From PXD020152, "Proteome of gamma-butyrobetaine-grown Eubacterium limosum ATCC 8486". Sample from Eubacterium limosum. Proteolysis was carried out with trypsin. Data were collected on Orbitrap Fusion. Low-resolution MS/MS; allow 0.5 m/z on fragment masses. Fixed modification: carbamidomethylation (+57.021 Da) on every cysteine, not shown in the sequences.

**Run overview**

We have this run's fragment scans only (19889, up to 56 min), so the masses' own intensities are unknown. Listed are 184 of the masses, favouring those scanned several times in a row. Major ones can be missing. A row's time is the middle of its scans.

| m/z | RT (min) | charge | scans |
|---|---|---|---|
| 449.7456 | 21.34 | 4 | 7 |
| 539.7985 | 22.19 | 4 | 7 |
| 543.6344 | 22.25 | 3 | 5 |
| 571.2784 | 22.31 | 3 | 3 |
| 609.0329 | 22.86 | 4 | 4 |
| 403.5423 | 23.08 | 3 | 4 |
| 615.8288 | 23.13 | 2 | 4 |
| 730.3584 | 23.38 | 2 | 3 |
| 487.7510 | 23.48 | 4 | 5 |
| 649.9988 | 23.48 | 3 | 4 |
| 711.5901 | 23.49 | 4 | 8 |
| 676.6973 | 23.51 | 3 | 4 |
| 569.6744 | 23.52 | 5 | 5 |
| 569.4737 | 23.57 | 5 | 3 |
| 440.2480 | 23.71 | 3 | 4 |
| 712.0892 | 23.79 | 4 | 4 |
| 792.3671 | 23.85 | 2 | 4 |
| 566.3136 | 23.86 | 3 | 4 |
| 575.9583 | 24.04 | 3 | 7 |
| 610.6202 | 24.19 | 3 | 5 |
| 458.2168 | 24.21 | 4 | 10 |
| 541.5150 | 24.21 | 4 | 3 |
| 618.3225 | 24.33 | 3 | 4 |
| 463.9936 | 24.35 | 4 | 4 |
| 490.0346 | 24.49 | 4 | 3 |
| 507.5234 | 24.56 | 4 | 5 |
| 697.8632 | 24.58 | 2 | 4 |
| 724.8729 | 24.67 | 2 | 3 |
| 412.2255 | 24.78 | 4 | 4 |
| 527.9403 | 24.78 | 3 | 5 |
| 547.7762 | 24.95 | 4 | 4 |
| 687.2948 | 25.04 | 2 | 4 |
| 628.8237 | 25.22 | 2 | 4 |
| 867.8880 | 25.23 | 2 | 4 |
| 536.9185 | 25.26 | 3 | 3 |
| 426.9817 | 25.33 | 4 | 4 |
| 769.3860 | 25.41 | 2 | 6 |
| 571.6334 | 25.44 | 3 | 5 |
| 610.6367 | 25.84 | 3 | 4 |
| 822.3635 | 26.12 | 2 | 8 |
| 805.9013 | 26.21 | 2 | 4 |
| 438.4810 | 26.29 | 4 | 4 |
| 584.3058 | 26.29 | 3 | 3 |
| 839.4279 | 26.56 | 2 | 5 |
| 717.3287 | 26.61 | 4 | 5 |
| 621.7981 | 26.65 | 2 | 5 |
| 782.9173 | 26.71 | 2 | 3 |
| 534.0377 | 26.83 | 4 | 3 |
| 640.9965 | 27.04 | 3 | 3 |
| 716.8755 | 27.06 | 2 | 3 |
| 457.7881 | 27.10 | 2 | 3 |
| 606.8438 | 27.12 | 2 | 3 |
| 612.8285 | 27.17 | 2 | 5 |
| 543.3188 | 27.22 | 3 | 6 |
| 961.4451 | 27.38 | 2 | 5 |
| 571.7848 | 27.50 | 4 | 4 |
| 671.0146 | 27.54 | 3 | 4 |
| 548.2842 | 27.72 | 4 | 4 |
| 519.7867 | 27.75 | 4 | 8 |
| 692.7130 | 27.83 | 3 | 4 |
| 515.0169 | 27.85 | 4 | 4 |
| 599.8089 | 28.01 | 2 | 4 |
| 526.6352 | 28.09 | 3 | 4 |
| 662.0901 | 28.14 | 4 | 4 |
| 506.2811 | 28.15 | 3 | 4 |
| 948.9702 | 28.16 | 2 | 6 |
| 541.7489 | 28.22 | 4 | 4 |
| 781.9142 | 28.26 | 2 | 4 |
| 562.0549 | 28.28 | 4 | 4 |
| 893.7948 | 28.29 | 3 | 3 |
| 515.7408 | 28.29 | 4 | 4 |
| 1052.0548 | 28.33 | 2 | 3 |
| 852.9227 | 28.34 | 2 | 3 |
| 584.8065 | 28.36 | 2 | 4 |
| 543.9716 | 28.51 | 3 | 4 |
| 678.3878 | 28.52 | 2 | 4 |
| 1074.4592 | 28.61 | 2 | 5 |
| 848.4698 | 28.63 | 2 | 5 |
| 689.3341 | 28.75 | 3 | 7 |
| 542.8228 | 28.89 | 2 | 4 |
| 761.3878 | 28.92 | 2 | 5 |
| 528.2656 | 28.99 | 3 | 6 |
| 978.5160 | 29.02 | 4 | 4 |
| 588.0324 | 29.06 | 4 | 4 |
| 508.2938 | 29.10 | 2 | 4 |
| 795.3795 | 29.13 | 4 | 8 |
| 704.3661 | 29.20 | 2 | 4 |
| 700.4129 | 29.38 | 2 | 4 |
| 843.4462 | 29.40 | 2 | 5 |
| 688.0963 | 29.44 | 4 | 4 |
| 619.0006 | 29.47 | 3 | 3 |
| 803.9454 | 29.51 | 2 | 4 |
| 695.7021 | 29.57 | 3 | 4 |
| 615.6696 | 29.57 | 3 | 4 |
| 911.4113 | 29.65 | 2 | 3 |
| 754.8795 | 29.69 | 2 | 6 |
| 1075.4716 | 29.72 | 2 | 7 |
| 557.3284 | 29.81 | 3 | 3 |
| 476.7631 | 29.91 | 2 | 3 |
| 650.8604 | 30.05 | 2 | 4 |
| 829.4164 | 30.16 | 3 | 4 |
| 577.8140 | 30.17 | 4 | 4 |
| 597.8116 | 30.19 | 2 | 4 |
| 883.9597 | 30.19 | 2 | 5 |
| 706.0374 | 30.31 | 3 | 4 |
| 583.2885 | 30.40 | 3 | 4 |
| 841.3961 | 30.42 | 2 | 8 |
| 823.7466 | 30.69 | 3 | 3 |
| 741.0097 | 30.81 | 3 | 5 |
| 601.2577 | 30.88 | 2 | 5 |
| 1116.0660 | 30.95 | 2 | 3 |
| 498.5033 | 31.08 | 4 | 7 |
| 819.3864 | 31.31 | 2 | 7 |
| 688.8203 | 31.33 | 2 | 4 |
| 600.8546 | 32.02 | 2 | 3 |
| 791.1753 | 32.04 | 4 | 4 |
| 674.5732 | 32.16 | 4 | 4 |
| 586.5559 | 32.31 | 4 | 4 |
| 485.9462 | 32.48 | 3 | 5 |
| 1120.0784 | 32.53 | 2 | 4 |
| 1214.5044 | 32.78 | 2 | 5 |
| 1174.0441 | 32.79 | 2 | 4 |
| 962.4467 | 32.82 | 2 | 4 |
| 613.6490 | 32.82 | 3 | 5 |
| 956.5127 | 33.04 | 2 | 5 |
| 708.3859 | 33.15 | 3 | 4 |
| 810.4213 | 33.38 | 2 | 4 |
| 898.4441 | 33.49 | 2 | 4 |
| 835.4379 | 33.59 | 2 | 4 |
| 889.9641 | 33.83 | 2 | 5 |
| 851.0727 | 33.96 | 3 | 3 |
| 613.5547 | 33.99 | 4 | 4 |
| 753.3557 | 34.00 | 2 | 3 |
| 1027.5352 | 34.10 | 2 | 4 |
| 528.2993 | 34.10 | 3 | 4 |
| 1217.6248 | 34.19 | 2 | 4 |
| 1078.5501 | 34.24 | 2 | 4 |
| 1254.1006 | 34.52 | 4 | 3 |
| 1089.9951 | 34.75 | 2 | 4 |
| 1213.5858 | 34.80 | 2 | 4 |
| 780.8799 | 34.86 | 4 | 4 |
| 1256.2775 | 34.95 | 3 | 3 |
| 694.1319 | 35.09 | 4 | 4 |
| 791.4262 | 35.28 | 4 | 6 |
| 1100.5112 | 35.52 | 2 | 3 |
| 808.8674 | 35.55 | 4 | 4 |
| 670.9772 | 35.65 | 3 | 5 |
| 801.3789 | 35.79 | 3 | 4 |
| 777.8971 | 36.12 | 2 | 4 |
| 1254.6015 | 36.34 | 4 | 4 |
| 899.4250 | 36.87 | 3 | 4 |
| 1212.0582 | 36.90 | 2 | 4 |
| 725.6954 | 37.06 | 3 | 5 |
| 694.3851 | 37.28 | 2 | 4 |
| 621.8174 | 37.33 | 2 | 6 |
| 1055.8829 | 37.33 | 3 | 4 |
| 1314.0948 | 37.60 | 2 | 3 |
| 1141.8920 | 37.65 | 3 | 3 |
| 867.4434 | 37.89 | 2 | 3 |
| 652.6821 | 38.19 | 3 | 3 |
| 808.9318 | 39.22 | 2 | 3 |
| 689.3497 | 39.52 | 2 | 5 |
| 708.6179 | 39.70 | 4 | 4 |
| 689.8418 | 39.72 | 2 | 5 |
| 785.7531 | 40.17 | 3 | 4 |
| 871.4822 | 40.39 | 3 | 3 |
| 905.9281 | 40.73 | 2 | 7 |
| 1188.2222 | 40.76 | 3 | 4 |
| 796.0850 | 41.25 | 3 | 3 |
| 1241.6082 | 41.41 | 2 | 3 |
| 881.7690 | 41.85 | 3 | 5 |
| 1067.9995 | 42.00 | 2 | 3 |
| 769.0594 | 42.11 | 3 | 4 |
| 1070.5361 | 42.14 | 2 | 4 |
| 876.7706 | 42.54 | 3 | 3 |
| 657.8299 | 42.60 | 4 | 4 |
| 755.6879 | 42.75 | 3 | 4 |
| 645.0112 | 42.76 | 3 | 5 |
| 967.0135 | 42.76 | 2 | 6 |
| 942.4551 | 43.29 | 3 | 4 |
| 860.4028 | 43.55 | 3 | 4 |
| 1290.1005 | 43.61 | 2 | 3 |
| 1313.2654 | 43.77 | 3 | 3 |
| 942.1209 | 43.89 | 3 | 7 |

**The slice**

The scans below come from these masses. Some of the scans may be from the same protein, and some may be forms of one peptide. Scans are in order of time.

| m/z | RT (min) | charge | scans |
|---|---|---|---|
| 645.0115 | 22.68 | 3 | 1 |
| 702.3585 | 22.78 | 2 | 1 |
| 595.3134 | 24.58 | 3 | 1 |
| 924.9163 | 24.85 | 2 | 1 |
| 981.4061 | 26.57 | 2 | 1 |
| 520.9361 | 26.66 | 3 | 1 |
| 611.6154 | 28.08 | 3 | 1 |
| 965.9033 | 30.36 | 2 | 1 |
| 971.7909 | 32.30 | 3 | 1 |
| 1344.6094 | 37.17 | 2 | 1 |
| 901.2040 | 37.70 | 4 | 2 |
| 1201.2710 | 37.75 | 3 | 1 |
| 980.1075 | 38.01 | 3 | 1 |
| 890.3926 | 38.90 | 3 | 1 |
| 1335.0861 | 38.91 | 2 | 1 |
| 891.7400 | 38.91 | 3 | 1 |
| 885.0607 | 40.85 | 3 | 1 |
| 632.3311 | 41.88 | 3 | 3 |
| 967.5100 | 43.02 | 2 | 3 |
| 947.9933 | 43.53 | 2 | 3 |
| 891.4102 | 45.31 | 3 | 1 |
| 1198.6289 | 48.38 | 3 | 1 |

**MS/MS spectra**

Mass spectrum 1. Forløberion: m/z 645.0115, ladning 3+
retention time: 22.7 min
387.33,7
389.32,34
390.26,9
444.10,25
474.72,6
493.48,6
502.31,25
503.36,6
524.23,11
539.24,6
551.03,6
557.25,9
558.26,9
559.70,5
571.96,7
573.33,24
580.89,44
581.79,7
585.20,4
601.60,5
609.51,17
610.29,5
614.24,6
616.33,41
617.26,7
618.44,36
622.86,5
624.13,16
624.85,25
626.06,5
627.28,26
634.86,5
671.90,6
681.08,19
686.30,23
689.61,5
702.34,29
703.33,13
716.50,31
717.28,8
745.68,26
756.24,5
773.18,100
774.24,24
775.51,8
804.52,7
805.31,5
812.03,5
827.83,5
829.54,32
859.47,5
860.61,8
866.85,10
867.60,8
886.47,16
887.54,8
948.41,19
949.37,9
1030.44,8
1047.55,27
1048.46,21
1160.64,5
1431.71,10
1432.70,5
First choice: SNELLEFDVIAEALIEK (near certain, 99%)
Peak annotations: y7^2 = 387.33 | y3 = 389.32 | y3 isotope = 390.26 | b4 = 444.10 | b8^2 = 474.72 | y9^2 = 493.48 | y4 = 502.31 | y4 isotope = 503.36 | b9^2 = 524.23 | b5-H2O = 539.24 | y10^2 = 551.03 | b5 = 557.25 | y5 = 573.33 | b10^2 = 580.89 | b11^2 = 616.33 | y11^2 = 624.13 | b12-H2O^2 = 671.90 | b12^2 = 681.08 | b6 = 686.30 | y6 = 702.34 | y6 isotope = 703.33 | b13^2 = 716.50 | y13^2 = 745.68 | b14^2 = 773.18 | b15^2 = 829.54 | y15^2 = 866.85 | y8 = 886.47 | y8 isotope = 887.54 | b8 = 948.41 | b8 isotope = 949.37 | b9-NH3 = 1030.44 | b9 = 1047.55 | b9 isotope = 1048.46 | b10 = 1160.64 | b13 = 1431.71 | b13 isotope = 1432.70

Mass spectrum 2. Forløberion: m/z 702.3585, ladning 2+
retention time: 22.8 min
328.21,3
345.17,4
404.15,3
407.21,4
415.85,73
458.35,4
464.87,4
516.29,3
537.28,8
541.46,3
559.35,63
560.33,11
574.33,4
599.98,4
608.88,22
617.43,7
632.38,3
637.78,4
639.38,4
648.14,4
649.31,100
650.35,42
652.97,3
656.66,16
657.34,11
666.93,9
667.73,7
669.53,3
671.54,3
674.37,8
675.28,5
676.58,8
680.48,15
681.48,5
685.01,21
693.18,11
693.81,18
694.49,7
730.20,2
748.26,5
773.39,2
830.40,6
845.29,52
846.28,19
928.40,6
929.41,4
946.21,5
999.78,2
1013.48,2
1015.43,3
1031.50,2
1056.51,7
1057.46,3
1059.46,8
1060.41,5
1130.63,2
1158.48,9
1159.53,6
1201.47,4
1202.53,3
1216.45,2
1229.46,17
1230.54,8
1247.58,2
First choice: GICGADRDTIVAR (near certain, 99%)
Peak annotations: y3-NH3 = 328.21 | y3 = 345.17 | y7^2 = 415.85 | y4 = 458.35 | y10^2 = 537.28 | y5 = 559.35 | y5 isotope = 560.33 | b6 = 574.33 | y6-NH3 = 657.34 | y6 = 674.37 | parent-H2O^2 = 693.18 | b7 = 730.20 | y7 = 830.40 | b8 = 845.29 | b8 isotope = 846.28 | a10 = 1031.50 | y10-NH3 = 1056.51 | y10-NH3 isotope = 1057.46 | b10 = 1059.46 | b10 isotope = 1060.41 | b11 = 1158.48 | b11 isotope = 1159.53 | y11-NH3 = 1216.45 | b12 = 1229.46 | b12 isotope = 1230.54

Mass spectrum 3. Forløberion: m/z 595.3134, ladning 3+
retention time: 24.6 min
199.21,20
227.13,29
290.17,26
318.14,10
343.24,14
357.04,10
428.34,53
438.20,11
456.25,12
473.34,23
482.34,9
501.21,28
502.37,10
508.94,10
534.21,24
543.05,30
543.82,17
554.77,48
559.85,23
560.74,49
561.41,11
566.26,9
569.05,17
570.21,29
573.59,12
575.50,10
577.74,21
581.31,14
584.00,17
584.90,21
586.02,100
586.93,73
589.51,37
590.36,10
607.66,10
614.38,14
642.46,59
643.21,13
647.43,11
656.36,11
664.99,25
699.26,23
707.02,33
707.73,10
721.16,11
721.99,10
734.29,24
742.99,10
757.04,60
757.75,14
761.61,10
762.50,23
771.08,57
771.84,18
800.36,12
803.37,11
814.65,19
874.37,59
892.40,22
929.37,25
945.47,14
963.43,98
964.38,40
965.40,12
First choice: SRQEIWERENIAPR (near certain, 99%)
Peak annotations: y3 = 343.24 | y7^2 = 428.34 | y4 = 456.25 | b4 = 501.21 | b4 isotope = 502.37 | y5 = 570.21 | y9^2 = 586.02 | parent-H2O^3 = 589.51 | b9^2 = 607.66 | b5 = 614.38 | y10^2 = 642.46 | b10^2 = 664.99 | y6 = 699.26 | y11^2 = 707.02 | b12^2 = 757.04 | y12^2 = 771.08 | b6 = 800.36 | b7 = 929.37

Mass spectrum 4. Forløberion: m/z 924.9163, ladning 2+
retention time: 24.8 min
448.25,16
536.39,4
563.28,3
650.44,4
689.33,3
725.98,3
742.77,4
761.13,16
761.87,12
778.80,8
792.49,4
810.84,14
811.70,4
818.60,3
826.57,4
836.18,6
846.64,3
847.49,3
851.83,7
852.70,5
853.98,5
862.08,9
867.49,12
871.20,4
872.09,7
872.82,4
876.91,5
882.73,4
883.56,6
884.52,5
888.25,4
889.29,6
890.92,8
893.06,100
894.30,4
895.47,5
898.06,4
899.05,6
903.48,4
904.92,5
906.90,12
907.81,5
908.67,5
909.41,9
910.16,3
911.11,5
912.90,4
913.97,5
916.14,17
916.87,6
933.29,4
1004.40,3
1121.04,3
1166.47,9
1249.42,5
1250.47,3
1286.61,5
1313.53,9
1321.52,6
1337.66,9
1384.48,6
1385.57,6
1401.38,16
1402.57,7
First choice: DIVHAM(ox)YHSSEDGPFK (near certain, 98%)
Peak annotations: y4 = 448.25 | b5 = 536.39 | y5 = 563.28 | y14^2 = 810.84 | y15^2 = 867.49 | parent-H2O^2 = 916.14 | y10 = 1166.47 | b11 = 1286.61 | y11 = 1313.53

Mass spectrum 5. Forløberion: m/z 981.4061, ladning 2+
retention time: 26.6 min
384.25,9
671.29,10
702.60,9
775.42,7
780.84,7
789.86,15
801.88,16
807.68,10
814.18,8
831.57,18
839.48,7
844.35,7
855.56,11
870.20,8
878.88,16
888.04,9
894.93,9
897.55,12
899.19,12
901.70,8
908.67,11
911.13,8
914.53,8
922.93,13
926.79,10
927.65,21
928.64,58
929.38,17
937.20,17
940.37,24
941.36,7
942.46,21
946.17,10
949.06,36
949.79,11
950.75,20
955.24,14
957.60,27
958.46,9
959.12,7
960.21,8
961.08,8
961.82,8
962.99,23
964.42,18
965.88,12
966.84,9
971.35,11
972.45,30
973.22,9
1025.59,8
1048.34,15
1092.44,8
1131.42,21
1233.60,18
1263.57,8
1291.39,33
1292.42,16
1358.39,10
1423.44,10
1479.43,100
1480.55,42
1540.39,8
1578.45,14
First choice: GINVVGMCCTGNEM(ox)TM(ox)R (near certain, 99%)
Peak annotations: b4 = 384.25 | b7 = 671.29 | y13-H2O^2 = 780.84 | y13^2 = 789.86 | b8-NH3 = 814.18 | y14^2 = 839.48 | y7 = 870.20 | y8 = 971.35 | parent-H2O^2 = 972.45 | b10 = 1092.44 | y9 or b11-H2O = 1131.42 | b12 = 1263.57 | y10 = 1291.39 | y10 isotope = 1292.42 | y12 = 1479.43 | y12 isotope = 1480.55 | y13 = 1578.45

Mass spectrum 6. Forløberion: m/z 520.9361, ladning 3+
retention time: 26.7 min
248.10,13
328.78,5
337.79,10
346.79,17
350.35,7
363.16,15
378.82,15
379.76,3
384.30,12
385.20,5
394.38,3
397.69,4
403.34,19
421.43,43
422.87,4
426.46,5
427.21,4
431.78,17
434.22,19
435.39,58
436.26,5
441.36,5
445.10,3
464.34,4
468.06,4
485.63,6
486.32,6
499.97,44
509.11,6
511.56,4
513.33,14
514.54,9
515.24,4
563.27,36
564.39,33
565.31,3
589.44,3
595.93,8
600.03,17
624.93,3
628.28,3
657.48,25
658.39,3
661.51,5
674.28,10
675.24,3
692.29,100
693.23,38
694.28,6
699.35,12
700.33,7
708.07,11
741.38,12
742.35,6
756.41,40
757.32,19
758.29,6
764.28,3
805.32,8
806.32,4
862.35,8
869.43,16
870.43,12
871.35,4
First choice: KIAAEWGIEEADTK (near certain, 99%)
Peak annotations: y2 = 248.10 | y6^2 = 346.79 | y3 = 363.16 | b7^2 = 378.82 | b4 = 384.30 | y7^2 = 403.34 | y8^2 = 431.78 | y4 = 434.22 | b8^2 = 435.39 | b9^2 = 499.97 | b5 = 513.33 | y5 = 563.27 | y10^2 = 589.44 | b11^2 = 600.03 | y11^2 = 624.93 | b12^2 = 657.48 | y6-H2O = 674.28 | y6 = 692.29 | y6 isotope = 693.23 | b6 = 699.35 | b13^2 or y13-H2O^2 = 708.07 | b7 = 756.41 | b7 isotope = 757.32 | y7 = 805.32 | y7 isotope = 806.32 | y8 = 862.35 | b8 = 869.43

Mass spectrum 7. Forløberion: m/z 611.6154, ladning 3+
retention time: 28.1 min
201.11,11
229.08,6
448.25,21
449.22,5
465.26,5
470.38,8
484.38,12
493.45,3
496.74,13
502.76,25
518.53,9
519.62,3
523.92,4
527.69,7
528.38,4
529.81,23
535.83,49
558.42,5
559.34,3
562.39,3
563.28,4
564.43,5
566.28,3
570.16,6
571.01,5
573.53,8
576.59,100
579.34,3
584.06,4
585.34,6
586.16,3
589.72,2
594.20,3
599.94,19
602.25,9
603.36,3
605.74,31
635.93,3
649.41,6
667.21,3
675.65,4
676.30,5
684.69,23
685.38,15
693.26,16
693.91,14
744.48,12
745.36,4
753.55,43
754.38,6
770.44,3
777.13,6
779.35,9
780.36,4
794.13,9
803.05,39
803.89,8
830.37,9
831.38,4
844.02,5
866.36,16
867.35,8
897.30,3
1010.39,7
Relative to scan 4, this peptide measures about 15.99 Da lighter. Shared peaks include scan 4's y4 and y5. Moved by the same mass, divided by the ion's charge: scan 4's y14^2 to 803.05.
First choice: DIVHAMYHSSEDGPFK (near certain, 99%)
Peak annotations: a2 = 201.11 | b2 = 229.08 | y4 = 448.25 | y4 isotope = 449.22 | b4 = 465.26 | b8^2 = 484.38 | b9^2 = 527.69 | y14^3 = 535.83 | y5 = 563.28 | y15^3 = 573.53 | parent-H2O^3 = 605.74 | b11^2 = 635.93 | b6 = 667.21 | b12^2 = 693.26 | y13-H2O^2 = 744.48 | y13^2 = 753.55 | b14^2 = 770.44 | y7 = 779.35 | y7 isotope = 780.36 | y14^2 = 803.05 | b7 = 830.37 | b7 isotope = 831.38 | b15^2 = 844.02 | y8 = 866.36 | y8 isotope = 867.35

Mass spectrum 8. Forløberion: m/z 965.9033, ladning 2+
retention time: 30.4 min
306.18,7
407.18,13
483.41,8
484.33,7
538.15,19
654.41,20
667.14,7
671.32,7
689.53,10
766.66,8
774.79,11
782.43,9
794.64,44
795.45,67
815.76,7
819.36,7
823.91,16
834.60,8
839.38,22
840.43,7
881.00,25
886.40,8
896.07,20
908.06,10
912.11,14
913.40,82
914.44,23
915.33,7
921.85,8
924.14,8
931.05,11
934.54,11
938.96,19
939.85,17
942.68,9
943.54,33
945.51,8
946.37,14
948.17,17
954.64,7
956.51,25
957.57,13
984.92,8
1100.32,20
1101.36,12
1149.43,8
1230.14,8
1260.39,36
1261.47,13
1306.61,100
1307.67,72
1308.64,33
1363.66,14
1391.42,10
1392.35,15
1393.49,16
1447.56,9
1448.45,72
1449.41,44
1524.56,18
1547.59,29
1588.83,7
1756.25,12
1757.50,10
Relative to scan 5, this peptide measures about 31.01 Da lighter. Shared peaks include scan 5's b7. Moved by the same mass, divided by the ion's charge: scan 5's y7 to 839.38, y10 to 1260.39, y12 to 1448.45, y13 to 1547.59, y14^2 to 823.91.
First choice: GINVVGMCCTGN(deam)EMTMR (near certain, 98%)
Peak annotations: y2 = 306.18 | y3 = 407.18 | b5 = 483.41 | y4 = 538.15 | b7-NH3 = 654.41 | y5 = 667.14 | b7 = 671.32 | y6 = 782.43 | y14^2 = 823.91 | y7 = 839.38 | y7 isotope = 840.43 | y15^2 = 881.00 | y9 = 1100.32 | y9 isotope = 1101.36 | b11 = 1149.43 | y10 = 1260.39 | y10 isotope = 1261.47 | y11 = 1391.42 | b13 = 1393.49 | y12 = 1448.45 | y12 isotope = 1449.41 | b14 = 1524.56 | y13 = 1547.59

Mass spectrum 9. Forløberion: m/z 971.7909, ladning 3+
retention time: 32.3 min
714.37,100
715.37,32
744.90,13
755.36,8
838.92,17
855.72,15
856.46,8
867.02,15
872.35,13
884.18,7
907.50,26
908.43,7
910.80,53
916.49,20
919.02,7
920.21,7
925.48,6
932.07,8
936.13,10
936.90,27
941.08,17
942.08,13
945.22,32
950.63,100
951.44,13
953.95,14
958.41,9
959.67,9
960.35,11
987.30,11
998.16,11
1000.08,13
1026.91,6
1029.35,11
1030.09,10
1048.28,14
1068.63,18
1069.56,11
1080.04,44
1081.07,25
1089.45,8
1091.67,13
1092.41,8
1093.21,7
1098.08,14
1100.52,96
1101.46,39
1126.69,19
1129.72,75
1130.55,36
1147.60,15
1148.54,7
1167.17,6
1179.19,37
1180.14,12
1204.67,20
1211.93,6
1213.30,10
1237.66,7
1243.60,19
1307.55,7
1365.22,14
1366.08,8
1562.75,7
First choice: AIDQEVVTLMHSTHM(ox)GCASDPESILR (near certain, 98%)
Peak annotations: y6 = 714.37 | y6 isotope = 715.37 | y13^2 = 744.90 | b7 = 755.36 | y15^2 = 838.92 | b15^2 = 855.72 | b8 = 856.46 | y23^3 = 872.35 | b16^2 = 884.18 | y16^2 = 907.50 | y24^3 = 910.80 | y8 = 916.49 | y9 = 987.30 | y18^2 = 1029.35 | y19^2 = 1080.04 | b20-H2O^2 = 1091.67 | b10 or b20^2 = 1100.52 | y20^2 = 1129.72 | y10 = 1147.60 | y10 isotope = 1148.54 | y21^2 = 1179.19 | y11 = 1204.67 | b11 = 1237.66 | y22^2 = 1243.60 | y24^2 = 1365.22 | b14 = 1562.75

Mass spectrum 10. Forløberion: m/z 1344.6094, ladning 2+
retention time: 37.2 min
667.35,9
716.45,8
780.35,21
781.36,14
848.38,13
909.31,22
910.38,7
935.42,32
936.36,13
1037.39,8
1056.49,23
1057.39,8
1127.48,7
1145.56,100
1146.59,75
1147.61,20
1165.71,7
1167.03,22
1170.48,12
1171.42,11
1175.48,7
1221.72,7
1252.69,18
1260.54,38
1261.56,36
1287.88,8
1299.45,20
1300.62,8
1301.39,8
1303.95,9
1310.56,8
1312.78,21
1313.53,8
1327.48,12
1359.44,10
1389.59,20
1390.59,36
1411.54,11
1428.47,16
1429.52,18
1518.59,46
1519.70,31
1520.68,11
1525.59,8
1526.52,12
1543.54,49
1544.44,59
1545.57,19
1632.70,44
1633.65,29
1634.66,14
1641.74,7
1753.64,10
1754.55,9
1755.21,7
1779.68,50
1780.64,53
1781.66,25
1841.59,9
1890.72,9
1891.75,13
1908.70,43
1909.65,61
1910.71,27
First choice: IAGDM(ox)YIEFNEEDPLSCAEEVIK (near certain, 99%)
Peak annotations: b6 = 667.35 | b7 = 780.35 | b7 isotope = 781.36 | y7 = 848.38 | b8 = 909.31 | b8 isotope = 910.38 | y8 = 935.42 | y8 isotope = 936.36 | b9 = 1056.49 | b9 isotope = 1057.39 | y10-H2O = 1127.48 | y10 = 1145.56 | y10 isotope = 1146.59 | b10 = 1170.48 | y21^2 = 1252.69 | y11 = 1260.54 | y11 isotope = 1261.56 | b11 = 1299.45 | b11 isotope = 1300.62 | y12 = 1389.59 | b12-NH3 = 1411.54 | b12 = 1428.47 | y13 = 1518.59 | y13 isotope = 1519.70 | b13-H2O = 1525.59 | b13-NH3 = 1526.52 | b13 = 1543.54 | b13 isotope = 1544.44 | y14 = 1632.70 | y14 isotope = 1633.65 | b15 = 1753.64 | b15 isotope = 1754.55 | y15 = 1779.68 | y15 isotope = 1780.64 | y16-H2O = 1890.72 | y16-NH3 = 1891.75 | y16 = 1908.70 | y16 isotope = 1909.65

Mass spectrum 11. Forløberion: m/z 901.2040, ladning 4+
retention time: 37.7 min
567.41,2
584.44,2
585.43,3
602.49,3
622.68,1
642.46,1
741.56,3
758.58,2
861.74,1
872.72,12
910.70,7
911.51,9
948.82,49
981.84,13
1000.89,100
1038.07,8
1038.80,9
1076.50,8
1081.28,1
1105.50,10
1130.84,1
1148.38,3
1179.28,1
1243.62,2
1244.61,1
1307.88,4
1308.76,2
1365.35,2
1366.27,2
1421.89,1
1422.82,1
First choice: ASESNLGVIDPEQVNIMLHGHDPNLAEMIAVASK selected as M+2 (very likely, 90%)
Peak annotations: b6-H2O = 584.44 | b6-NH3 = 585.43 | b6 = 602.49 | b8-NH3 = 741.56 | b8 = 758.58 | y25^3 = 910.70 | y29^3 = 1038.07 | y32^3 = 1148.38 | y24^2 = 1307.88 | y25^2 = 1365.35

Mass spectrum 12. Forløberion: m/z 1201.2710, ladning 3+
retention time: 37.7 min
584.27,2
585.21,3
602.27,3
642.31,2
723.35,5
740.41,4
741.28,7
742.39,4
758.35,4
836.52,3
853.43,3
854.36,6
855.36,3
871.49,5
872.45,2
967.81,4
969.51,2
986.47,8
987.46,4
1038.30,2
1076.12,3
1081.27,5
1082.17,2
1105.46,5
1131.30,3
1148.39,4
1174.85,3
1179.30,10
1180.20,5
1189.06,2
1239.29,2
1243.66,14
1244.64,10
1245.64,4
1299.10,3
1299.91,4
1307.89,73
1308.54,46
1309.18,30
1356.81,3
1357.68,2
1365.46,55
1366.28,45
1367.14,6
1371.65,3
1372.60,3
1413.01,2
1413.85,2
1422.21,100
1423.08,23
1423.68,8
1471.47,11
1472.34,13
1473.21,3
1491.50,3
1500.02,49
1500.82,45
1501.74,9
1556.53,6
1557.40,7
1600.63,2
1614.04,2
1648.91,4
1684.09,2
First choice: ASESNLGVIDPEQVNIMLHGHDPNLAEMIAVASK selected as M+2 (likely, 80%); other (long shot, 20%)
Peak annotations: b6-H2O = 584.27 | b6-NH3 = 585.21 | b6 = 602.27 | b7-NH3 = 642.31 | b8-H2O = 740.41 | b8-NH3 = 741.28 | b8-NH3 isotope = 742.39 | b8 = 758.35 | b9-H2O = 853.43 | b9-NH3 = 854.36 | b9-NH3 isotope = 855.36 | b9 = 871.49 | b9 isotope = 872.45 | b10-NH3 = 969.51 | b10 = 986.47 | b10 isotope = 987.46 | y20^2 = 1081.27 | b22^2 = 1179.30 | y12 = 1243.66 | y12 isotope = 1244.64 | y24^2 = 1307.89 | y25^2 = 1365.46 | y26^2 = 1422.21 | y27^2 = 1471.47 | y28^2 = 1500.02 | y29^2 = 1556.53 | b32^2 = 1684.09

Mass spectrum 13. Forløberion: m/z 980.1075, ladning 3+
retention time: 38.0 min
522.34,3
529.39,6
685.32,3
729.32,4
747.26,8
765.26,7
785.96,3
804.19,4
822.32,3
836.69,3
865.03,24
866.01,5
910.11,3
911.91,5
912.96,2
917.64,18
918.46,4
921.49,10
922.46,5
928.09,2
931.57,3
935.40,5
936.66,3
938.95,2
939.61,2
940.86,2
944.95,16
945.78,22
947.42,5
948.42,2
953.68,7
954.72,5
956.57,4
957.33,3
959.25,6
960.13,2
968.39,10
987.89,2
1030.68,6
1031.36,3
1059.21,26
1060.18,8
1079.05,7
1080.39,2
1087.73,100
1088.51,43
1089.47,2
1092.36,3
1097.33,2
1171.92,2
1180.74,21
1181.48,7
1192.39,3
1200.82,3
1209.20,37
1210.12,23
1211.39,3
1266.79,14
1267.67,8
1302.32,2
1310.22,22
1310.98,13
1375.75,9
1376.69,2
First choice: TSMSDGWGGSMIGTEFSDIMYGVPKER (near certain, 99%)
Peak annotations: b5 = 522.34 | y4 = 529.39 | b7-H2O = 747.26 | b7 = 765.26 | y13^2 = 785.96 | b8 = 822.32 | y15^2 = 865.03 | y25^3 = 917.64 | y16^2 = 921.49 | y18^2 = 1030.68 | y19^2 = 1059.21 | y20^2 = 1087.73 | b11 = 1097.33 | y21^2 = 1180.74 | y22^2 = 1209.20 | y23^2 = 1266.79 | y24^2 = 1310.22 | y25^2 = 1375.75

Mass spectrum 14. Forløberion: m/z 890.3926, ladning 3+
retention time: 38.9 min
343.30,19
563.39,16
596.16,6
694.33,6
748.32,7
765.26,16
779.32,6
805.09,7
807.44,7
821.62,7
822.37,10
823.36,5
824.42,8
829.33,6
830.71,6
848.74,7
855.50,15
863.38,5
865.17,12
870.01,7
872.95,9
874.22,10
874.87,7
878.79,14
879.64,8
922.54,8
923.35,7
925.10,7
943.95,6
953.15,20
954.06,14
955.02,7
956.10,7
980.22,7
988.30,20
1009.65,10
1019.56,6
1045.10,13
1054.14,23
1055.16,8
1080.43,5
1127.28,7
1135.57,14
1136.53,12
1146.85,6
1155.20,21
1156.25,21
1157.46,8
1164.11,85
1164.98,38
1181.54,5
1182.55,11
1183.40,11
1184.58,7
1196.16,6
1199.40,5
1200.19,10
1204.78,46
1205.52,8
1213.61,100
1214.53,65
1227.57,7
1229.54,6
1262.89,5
Against scan 13, the neutral mass is about 269.14 Da lighter. The peaks in common include scan 13's b7 and b8. Moved by the same mass, divided by the ion's charge: scan 13's y20^2 to 953.15 (y18^2 here).
First choice: TSMSDGWGGSM(ox)IGTEFSDIMYGVPK (very likely, 90%)
Peak annotations: y3 = 343.30 | y5 = 563.39 | y6 = 694.33 | b7 = 765.26 | y7 = 807.44 | b8 = 822.37 | b8 isotope = 823.36 | b17^2 = 874.22 | y8 = 922.54 | y18-H2O^2 = 943.95 | y18^2 = 953.15 | b19^2 = 988.30 | y9 = 1009.65 | b20-H2O^2 = 1045.10 | b20^2 = 1054.14 | b21^2 = 1135.57 | b22-H2O^2 = 1155.20 | b22^2 = 1164.11 | b23-H2O^2 = 1204.78 | b23^2 = 1213.61

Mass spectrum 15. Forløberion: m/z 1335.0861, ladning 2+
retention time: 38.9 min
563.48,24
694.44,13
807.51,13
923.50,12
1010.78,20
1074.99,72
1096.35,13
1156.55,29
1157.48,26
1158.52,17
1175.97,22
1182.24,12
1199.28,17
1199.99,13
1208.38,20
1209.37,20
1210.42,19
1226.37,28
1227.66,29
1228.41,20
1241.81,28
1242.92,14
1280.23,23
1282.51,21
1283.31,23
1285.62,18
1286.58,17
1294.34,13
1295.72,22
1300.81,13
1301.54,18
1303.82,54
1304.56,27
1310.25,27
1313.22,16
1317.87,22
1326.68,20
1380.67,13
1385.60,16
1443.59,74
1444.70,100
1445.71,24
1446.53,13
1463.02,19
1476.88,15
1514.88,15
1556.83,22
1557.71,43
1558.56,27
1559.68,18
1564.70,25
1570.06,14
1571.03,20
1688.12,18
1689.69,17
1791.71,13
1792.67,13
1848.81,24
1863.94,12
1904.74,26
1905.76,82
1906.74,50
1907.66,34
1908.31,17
The same neutral mass as scan 14, at another charge and at about the same time. Recurring here: scan 14's y5, y6 and y7.
First choice: TSMSDGWGGSM(ox)IGTEFSDIMYGVPK (likely, 70%); TSM(ox)SDGWGGSMIGTEFSDIMYGVPK (long shot, 20%)
Peak annotations, assuming the first: y5 = 563.48 | y6 = 694.44 | y7 = 807.51 | y20^2 = 1074.99 | y10 = 1156.55 | y10 isotope = 1157.48 | b12-H2O = 1208.38 | b12 = 1226.37 | b13 = 1283.31 | y11 = 1285.62 | y11 isotope = 1286.58 | y13 = 1443.59 | y14 = 1556.83 | y18 = 1904.74

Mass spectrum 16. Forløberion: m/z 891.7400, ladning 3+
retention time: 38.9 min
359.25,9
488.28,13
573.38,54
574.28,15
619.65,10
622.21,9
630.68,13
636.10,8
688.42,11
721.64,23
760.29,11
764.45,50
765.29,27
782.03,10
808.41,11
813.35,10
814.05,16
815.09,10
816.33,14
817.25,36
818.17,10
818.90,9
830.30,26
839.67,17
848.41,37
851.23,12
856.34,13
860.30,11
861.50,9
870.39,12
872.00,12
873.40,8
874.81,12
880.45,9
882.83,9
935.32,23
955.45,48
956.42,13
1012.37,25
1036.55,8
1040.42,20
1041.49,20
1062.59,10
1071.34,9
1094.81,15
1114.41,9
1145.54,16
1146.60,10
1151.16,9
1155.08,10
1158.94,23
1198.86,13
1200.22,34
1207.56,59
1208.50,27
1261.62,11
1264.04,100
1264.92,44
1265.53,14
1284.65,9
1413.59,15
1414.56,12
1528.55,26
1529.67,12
Compared with scan 10, this peptide measures about 15.01 Da lighter. Shared peaks include scan 10's y7, y8 and y10. Shifted by that mass: scan 10's b11 to 1284.65, b12 to 1413.59, b13 to 1528.55.
First choice: IAGDMYIEFN(deam)EEDPLSCAEEVIK (very likely, 90%)
Peak annotations: y3 = 359.25 | y4 = 488.28 | y10^2 = 573.38 | y11^2 = 630.68 | y6 = 688.42 | y13^2 = 760.29 | b7 = 764.45 | b7 isotope = 765.29 | b14^2 = 813.35 | y14^2 = 817.25 | y7 = 848.41 | y8 = 935.32 | y16^2 = 955.45 | y17^2 or a9 = 1012.37 | b9 = 1040.42 | y10 = 1145.54 | y10 isotope = 1146.60 | y19^2 = 1158.94 | b21^2 = 1207.56 | b22^2 = 1264.04 | b11 = 1284.65 | b12 = 1413.59 | b12 isotope = 1414.56 | b13 = 1528.55 | b13 isotope = 1529.67

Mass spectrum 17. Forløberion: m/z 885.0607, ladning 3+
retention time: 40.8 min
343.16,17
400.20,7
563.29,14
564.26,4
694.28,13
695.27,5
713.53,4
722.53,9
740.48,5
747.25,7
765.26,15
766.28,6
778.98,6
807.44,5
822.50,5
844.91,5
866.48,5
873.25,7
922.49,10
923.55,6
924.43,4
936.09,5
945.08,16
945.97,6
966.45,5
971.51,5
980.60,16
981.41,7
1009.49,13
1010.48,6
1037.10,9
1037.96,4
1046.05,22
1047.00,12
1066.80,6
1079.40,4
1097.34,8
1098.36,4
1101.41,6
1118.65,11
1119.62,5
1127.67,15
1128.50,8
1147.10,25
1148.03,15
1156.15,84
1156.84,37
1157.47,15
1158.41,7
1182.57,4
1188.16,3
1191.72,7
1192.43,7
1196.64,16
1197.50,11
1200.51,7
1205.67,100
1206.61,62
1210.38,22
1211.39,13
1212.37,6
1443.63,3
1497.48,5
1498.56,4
Relative to scan 14, this peptide measures about 16.00 Da lighter. Recurring here: that scan's b7, y3, y5, y7, y8 and y9. Moved by the same mass, divided by the ion's charge: that scan's b17^2 to 866.48, b19^2 to 980.60, b20^2 to 1046.05, b21^2 to 1127.67, b22^2 to 1156.15.
First choice: TSMSDGWGGSMIGTEFSDIMYGVPK (near certain, 99%)
Peak annotations: y3 = 343.16 | y4 = 400.20 | y5 = 563.29 | y5 isotope = 564.26 | y6 or y12^2 = 694.28 | y13^2 = 722.53 | b7-H2O = 747.25 | b7 = 765.26 | b7 isotope = 766.28 | y14^2 = 778.98 | y7 = 807.44 | b17^2 = 866.48 | y8 = 922.49 | y8 isotope = 923.55 | y18^2 = 945.08 | b10 = 966.45 | b19-H2O^2 = 971.51 | b19^2 = 980.60 | y9 = 1009.49 | y9 isotope = 1010.48 | b20-H2O^2 = 1037.10 | b20^2 = 1046.05 | b11-H2O = 1079.40 | b11 = 1097.34 | b11 isotope = 1098.36 | b21-H2O^2 = 1118.65 | b21^2 = 1127.67 | b22-H2O^2 = 1147.10 | b22^2 = 1156.15 | b12-H2O = 1192.43 | b23-H2O^2 = 1196.64 | b23^2 = 1205.67 | b12 = 1210.38 | b12 isotope = 1211.39 | y13 = 1443.63 | b15 = 1497.48 | b15 isotope = 1498.56

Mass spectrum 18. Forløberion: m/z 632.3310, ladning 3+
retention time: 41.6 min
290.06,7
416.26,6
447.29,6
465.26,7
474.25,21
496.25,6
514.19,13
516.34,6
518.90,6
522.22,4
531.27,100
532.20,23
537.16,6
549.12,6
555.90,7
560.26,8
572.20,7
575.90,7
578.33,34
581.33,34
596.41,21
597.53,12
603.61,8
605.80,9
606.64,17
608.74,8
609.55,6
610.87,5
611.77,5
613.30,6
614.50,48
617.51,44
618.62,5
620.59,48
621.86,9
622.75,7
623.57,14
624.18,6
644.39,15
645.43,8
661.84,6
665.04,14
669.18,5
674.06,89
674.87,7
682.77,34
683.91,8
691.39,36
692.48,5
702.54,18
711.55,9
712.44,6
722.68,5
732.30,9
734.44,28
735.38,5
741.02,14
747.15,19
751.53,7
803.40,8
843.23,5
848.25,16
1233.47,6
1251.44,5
First choice: AETIVGYSVETTIGALDR (very likely, 90%)
Peak annotations: y2 = 290.06 | y4 = 474.25 | b5-H2O = 496.25 | b5 = 514.19 | b10-H2O^2 = 516.34 | y5 = 531.27 | y5 isotope = 532.20 | b11^2 = 575.90 | y11^2 = 581.33 | b12-H2O^2 = 617.51 | y6 = 644.39 | y6 isotope = 645.43 | b13-H2O^2 = 674.06 | b13^2 = 682.77 | y13^2 = 691.39 | b14-H2O^2 = 702.54 | b14^2 = 711.55 | b7 = 734.44 | b7 isotope = 735.38 | y14^2 = 741.02 | b15^2 = 747.15 | b8-H2O or b16^2 = 803.40 | y16^2 = 848.25

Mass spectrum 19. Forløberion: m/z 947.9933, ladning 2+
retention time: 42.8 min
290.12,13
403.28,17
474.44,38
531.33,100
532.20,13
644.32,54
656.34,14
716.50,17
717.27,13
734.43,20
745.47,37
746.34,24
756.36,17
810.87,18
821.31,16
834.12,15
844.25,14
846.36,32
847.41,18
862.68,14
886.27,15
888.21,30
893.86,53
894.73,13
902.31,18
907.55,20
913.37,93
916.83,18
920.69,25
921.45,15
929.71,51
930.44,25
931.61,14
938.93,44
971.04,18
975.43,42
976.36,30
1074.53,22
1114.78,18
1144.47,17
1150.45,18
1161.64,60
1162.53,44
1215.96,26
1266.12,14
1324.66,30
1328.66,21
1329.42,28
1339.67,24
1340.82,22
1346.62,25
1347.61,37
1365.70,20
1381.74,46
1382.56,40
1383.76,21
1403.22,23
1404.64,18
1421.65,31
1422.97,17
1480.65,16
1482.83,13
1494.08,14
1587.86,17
The same neutral mass as scan 18, at another charge. The peaks in common include scan 18's b7, y2, y4, y5 and y6.
First choice: AETIVGYSVETTIGALDR (near certain, 99%)
Peak annotations: y2 = 290.12 | y3 = 403.28 | y4 = 474.44 | y5 = 531.33 | y5 isotope = 532.20 | y6 = 644.32 | b7-H2O = 716.50 | b7 = 734.43 | y7 = 745.47 | b8 = 821.31 | y8 = 846.36 | y8 isotope = 847.41 | b9 = 920.69 | parent-H2O^2 = 938.93 | y9 = 975.43 | y9 isotope = 976.36 | y10 = 1074.53 | b11 = 1150.45 | y11 = 1161.64 | y11 isotope = 1162.53 | y12 = 1324.66 | b13-H2O = 1346.62 | y13 = 1381.74 | y13 isotope = 1382.56 | b14 = 1421.65 | y14 = 1480.65 | b16-H2O = 1587.86

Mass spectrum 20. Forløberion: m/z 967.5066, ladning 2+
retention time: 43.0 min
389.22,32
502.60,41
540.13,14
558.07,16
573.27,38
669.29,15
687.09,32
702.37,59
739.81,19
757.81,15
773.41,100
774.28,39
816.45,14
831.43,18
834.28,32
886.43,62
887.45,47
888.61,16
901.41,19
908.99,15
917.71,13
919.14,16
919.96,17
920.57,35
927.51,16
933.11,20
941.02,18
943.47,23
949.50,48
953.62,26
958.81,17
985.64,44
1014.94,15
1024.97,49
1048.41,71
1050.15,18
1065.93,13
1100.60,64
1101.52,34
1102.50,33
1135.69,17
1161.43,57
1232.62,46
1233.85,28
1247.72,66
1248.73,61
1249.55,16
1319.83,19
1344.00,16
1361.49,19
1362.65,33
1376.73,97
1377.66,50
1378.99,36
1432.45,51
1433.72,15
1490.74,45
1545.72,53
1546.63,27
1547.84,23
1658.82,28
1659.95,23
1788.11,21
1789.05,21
Compared with scan 1, this peptide measures about 0.99 Da heavier. The peaks in common include that scan's y3, y5, y6 and y8.
First choice: SN(deam)ELLEFDVIAEALIEK (very likely, 85%); other (long shot, 15%)
Peak annotations: y3 = 389.22 | b5-H2O = 540.13 | b5 = 558.07 | y5 = 573.27 | b6-H2O = 669.29 | b6 = 687.09 | y6 = 702.37 | y7 = 773.41 | y7 isotope = 774.28 | b7-H2O = 816.45 | b7 = 834.28 | y8 = 886.43 | b8 = 949.50 | parent-H2O^2 = 958.81 | y9 = 985.64 | b9 = 1048.41 | y10 = 1100.60 | y10 isotope = 1101.52 | b10 = 1161.43 | b11 = 1232.62 | y11 = 1247.72 | y11 isotope = 1248.73 | b12 = 1361.49 | y12 = 1376.73 | y12 isotope = 1377.66 | b13 = 1432.45 | b14 = 1545.72 | b14 isotope = 1546.63 | b15 = 1658.82 | b15 isotope = 1659.95 | b16 = 1788.11 | b16 isotope = 1789.05

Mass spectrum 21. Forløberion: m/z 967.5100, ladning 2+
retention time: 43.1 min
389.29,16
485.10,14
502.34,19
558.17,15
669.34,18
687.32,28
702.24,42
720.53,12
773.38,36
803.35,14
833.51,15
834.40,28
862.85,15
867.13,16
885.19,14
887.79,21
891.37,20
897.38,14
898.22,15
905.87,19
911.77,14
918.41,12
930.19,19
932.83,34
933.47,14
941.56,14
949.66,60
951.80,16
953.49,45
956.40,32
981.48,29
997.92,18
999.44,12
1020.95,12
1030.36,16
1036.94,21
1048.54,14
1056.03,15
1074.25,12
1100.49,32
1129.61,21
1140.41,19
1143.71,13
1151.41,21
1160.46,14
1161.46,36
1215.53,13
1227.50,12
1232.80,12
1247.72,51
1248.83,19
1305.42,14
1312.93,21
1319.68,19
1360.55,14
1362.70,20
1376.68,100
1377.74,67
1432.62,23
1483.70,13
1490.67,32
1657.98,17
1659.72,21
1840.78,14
The same precursor as scan 20 and at about the same time. The peaks in common include scan 20's b11, b13, y3, y6, y7, y10, y11 and y12.
First choice: SN(deam)ELLEFDVIAEALIEK (likely, 70%); other (long shot, 30%)
Peak annotations: y3 = 389.29 | y4 = 502.34 | b5 = 558.17 | b6-H2O = 669.34 | b6 = 687.32 | y6 = 702.24 | y7 = 773.38 | b7 = 834.40 | b8 = 949.66 | b9-H2O = 1030.36 | b9 = 1048.54 | y10 = 1100.49 | b10 = 1161.46 | b11-NH3 = 1215.53 | b11 = 1232.80 | y11 = 1247.72 | y11 isotope = 1248.83 | y12 = 1376.68 | y12 isotope = 1377.74 | b13 = 1432.62

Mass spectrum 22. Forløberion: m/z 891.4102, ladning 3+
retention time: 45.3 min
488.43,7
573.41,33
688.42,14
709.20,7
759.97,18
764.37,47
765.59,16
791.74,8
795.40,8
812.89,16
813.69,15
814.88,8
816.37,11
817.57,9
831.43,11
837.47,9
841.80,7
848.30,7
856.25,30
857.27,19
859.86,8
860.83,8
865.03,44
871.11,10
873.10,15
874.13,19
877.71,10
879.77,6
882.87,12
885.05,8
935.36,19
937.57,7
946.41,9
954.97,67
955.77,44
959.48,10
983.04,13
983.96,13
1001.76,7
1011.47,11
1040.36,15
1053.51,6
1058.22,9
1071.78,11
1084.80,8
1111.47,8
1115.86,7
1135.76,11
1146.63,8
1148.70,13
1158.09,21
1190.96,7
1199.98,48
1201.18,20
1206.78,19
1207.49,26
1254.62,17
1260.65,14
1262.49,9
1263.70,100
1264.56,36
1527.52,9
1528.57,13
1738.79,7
Relative to scan 16, the neutral mass is about 0.99 Da lighter. The peaks in common include scan 16's b22^2, y4, y6, y7, y8, y10^2, y13^2 and y16^2.
First choice: IAGDMYIEFNEEDPLSCAEEVIK (near certain, 99%)
Peak annotations: y4 = 488.43 | y10^2 = 573.41 | y6 = 688.42 | y13^2 = 759.97 | b7 or b13^2 = 764.37 | b14^2 = 812.89 | y7-NH3 = 831.43 | y7 = 848.30 | y8 = 935.36 | y16^2 = 954.97 | b17-H2O^2 = 983.96 | y17^2 = 1011.47 | b9 = 1040.36 | b20-H2O^2 = 1148.70 | b22-H2O^2 = 1254.62 | y11 = 1260.65 | b22^2 = 1263.70 | b13 = 1527.52

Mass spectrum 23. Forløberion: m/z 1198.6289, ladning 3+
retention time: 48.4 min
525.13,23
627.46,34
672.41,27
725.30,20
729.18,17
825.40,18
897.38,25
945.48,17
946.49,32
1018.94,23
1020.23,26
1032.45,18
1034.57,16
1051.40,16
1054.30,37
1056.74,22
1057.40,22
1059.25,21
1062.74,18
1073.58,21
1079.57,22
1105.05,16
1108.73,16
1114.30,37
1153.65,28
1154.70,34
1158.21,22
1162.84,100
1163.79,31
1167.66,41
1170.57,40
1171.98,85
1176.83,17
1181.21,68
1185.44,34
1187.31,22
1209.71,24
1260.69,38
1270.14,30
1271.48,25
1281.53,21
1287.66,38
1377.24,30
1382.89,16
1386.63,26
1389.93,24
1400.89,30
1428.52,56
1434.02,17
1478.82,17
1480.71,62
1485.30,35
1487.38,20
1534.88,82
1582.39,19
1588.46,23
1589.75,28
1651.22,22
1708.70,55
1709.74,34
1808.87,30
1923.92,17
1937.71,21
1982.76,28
First choice: IAGN(deam)FYQQEMAIITGAVEVAVVDVQCIFPALPK selected as M+1 (toss-up, 60%); IAGNFYQQ(deam)EMAIITGAVEVAVVDVQCIFPALPK selected as M+1 (long shot, 15%); IAGNFYQ(deam)QEMAIITGAVEVAVVDVQCIFPALPK selected as M+1 (long shot, 15%)
Peak annotations, assuming the first: y5 = 525.13 | y6 = 672.41 | y8 = 945.48 | b19^2 = 1018.94 | b9-H2O = 1034.57 | b20^2 = 1054.30 | y20^2 = 1057.40 | y9 = 1073.58 | b22^2 = 1153.65 | y10-H2O = 1154.70 | y22^2 = 1170.57 | b24^2 = 1260.69 | y24^2 = 1271.48 | y11 = 1287.66 | y12 = 1386.63 | b13 = 1480.71 | b28^2 = 1534.88 | b17 = 1808.87

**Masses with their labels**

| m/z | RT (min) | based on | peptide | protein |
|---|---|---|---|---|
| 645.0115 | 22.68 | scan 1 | SNELLEFDVIAEALIEK | cooS |
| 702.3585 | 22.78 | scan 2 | GICGADRDTIVAR | cooS |
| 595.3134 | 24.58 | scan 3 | SRQEIWERENIAPR | cooS |
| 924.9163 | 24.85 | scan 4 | DIVHAM(ox)YHSSEDGPFK | cooS |
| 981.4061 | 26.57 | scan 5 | GINVVGMCCTGNEM(ox)TM(ox)R | cooS |
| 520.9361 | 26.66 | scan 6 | KIAAEWGIEEADTK | cooS |
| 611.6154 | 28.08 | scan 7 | DIVHAMYHSSEDGPFK | cooS |
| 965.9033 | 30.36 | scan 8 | GINVVGMCCTGN(deam)EMTMR | cooS |
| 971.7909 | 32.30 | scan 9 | AIDQEVVTLMHSTHM(ox)GCASDPESILR | cooS |
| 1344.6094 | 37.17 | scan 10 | IAGDM(ox)YIEFNEEDPLSCAEEVIK | cooS |
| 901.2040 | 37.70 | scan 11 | ASESNLGVIDPEQVNIMLHGHDPNLAEMIAVASK selected as M+2 | cooS |
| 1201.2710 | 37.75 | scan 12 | ASESNLGVIDPEQVNIMLHGHDPNLAEMIAVASK selected as M+2 (uncertain) | cooS, if the peptide is right |
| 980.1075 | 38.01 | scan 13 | TSMSDGWGGSMIGTEFSDIMYGVPKER | cooS |
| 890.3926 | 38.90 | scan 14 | TSMSDGWGGSM(ox)IGTEFSDIMYGVPK | cooS |
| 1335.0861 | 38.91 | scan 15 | TSMSDGWGGSM(ox)IGTEFSDIMYGVPK (site uncertain) | cooS |
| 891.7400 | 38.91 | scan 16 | IAGDMYIEFN(deam)EEDPLSCAEEVIK | cooS |
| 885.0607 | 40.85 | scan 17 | TSMSDGWGGSMIGTEFSDIMYGVPK | cooS |
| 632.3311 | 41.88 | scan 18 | AETIVGYSVETTIGALDR | cooS |
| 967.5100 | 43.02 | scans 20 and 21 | SN(deam)ELLEFDVIAEALIEK | cooS |
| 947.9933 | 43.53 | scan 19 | AETIVGYSVETTIGALDR | cooS |
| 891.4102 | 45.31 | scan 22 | IAGDMYIEFNEEDPLSCAEEVIK | cooS |
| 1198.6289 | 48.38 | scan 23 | IAGN(deam)FYQQEMAIITGAVEVAVVDVQCIFPALPK selected as M+1 (uncertain) | cooS |

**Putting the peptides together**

- Scans 1, 2, 3, 4, 5, 6, 7, 8, 9, 10, 11, 13, 14, 15, 16, 17, 18, 19, 20, 22 and 23: 13 peptides of Carbon monoxide dehydrogenase (cooS, A0AAC9W304). These scans cover residues 2-18, 68-80, 99-114, 123-136, 169-208, 213-273, 288-304, 309-341, 359-381 and 402-419 of its 631 residues. Scans 12 and 21 may belong here too.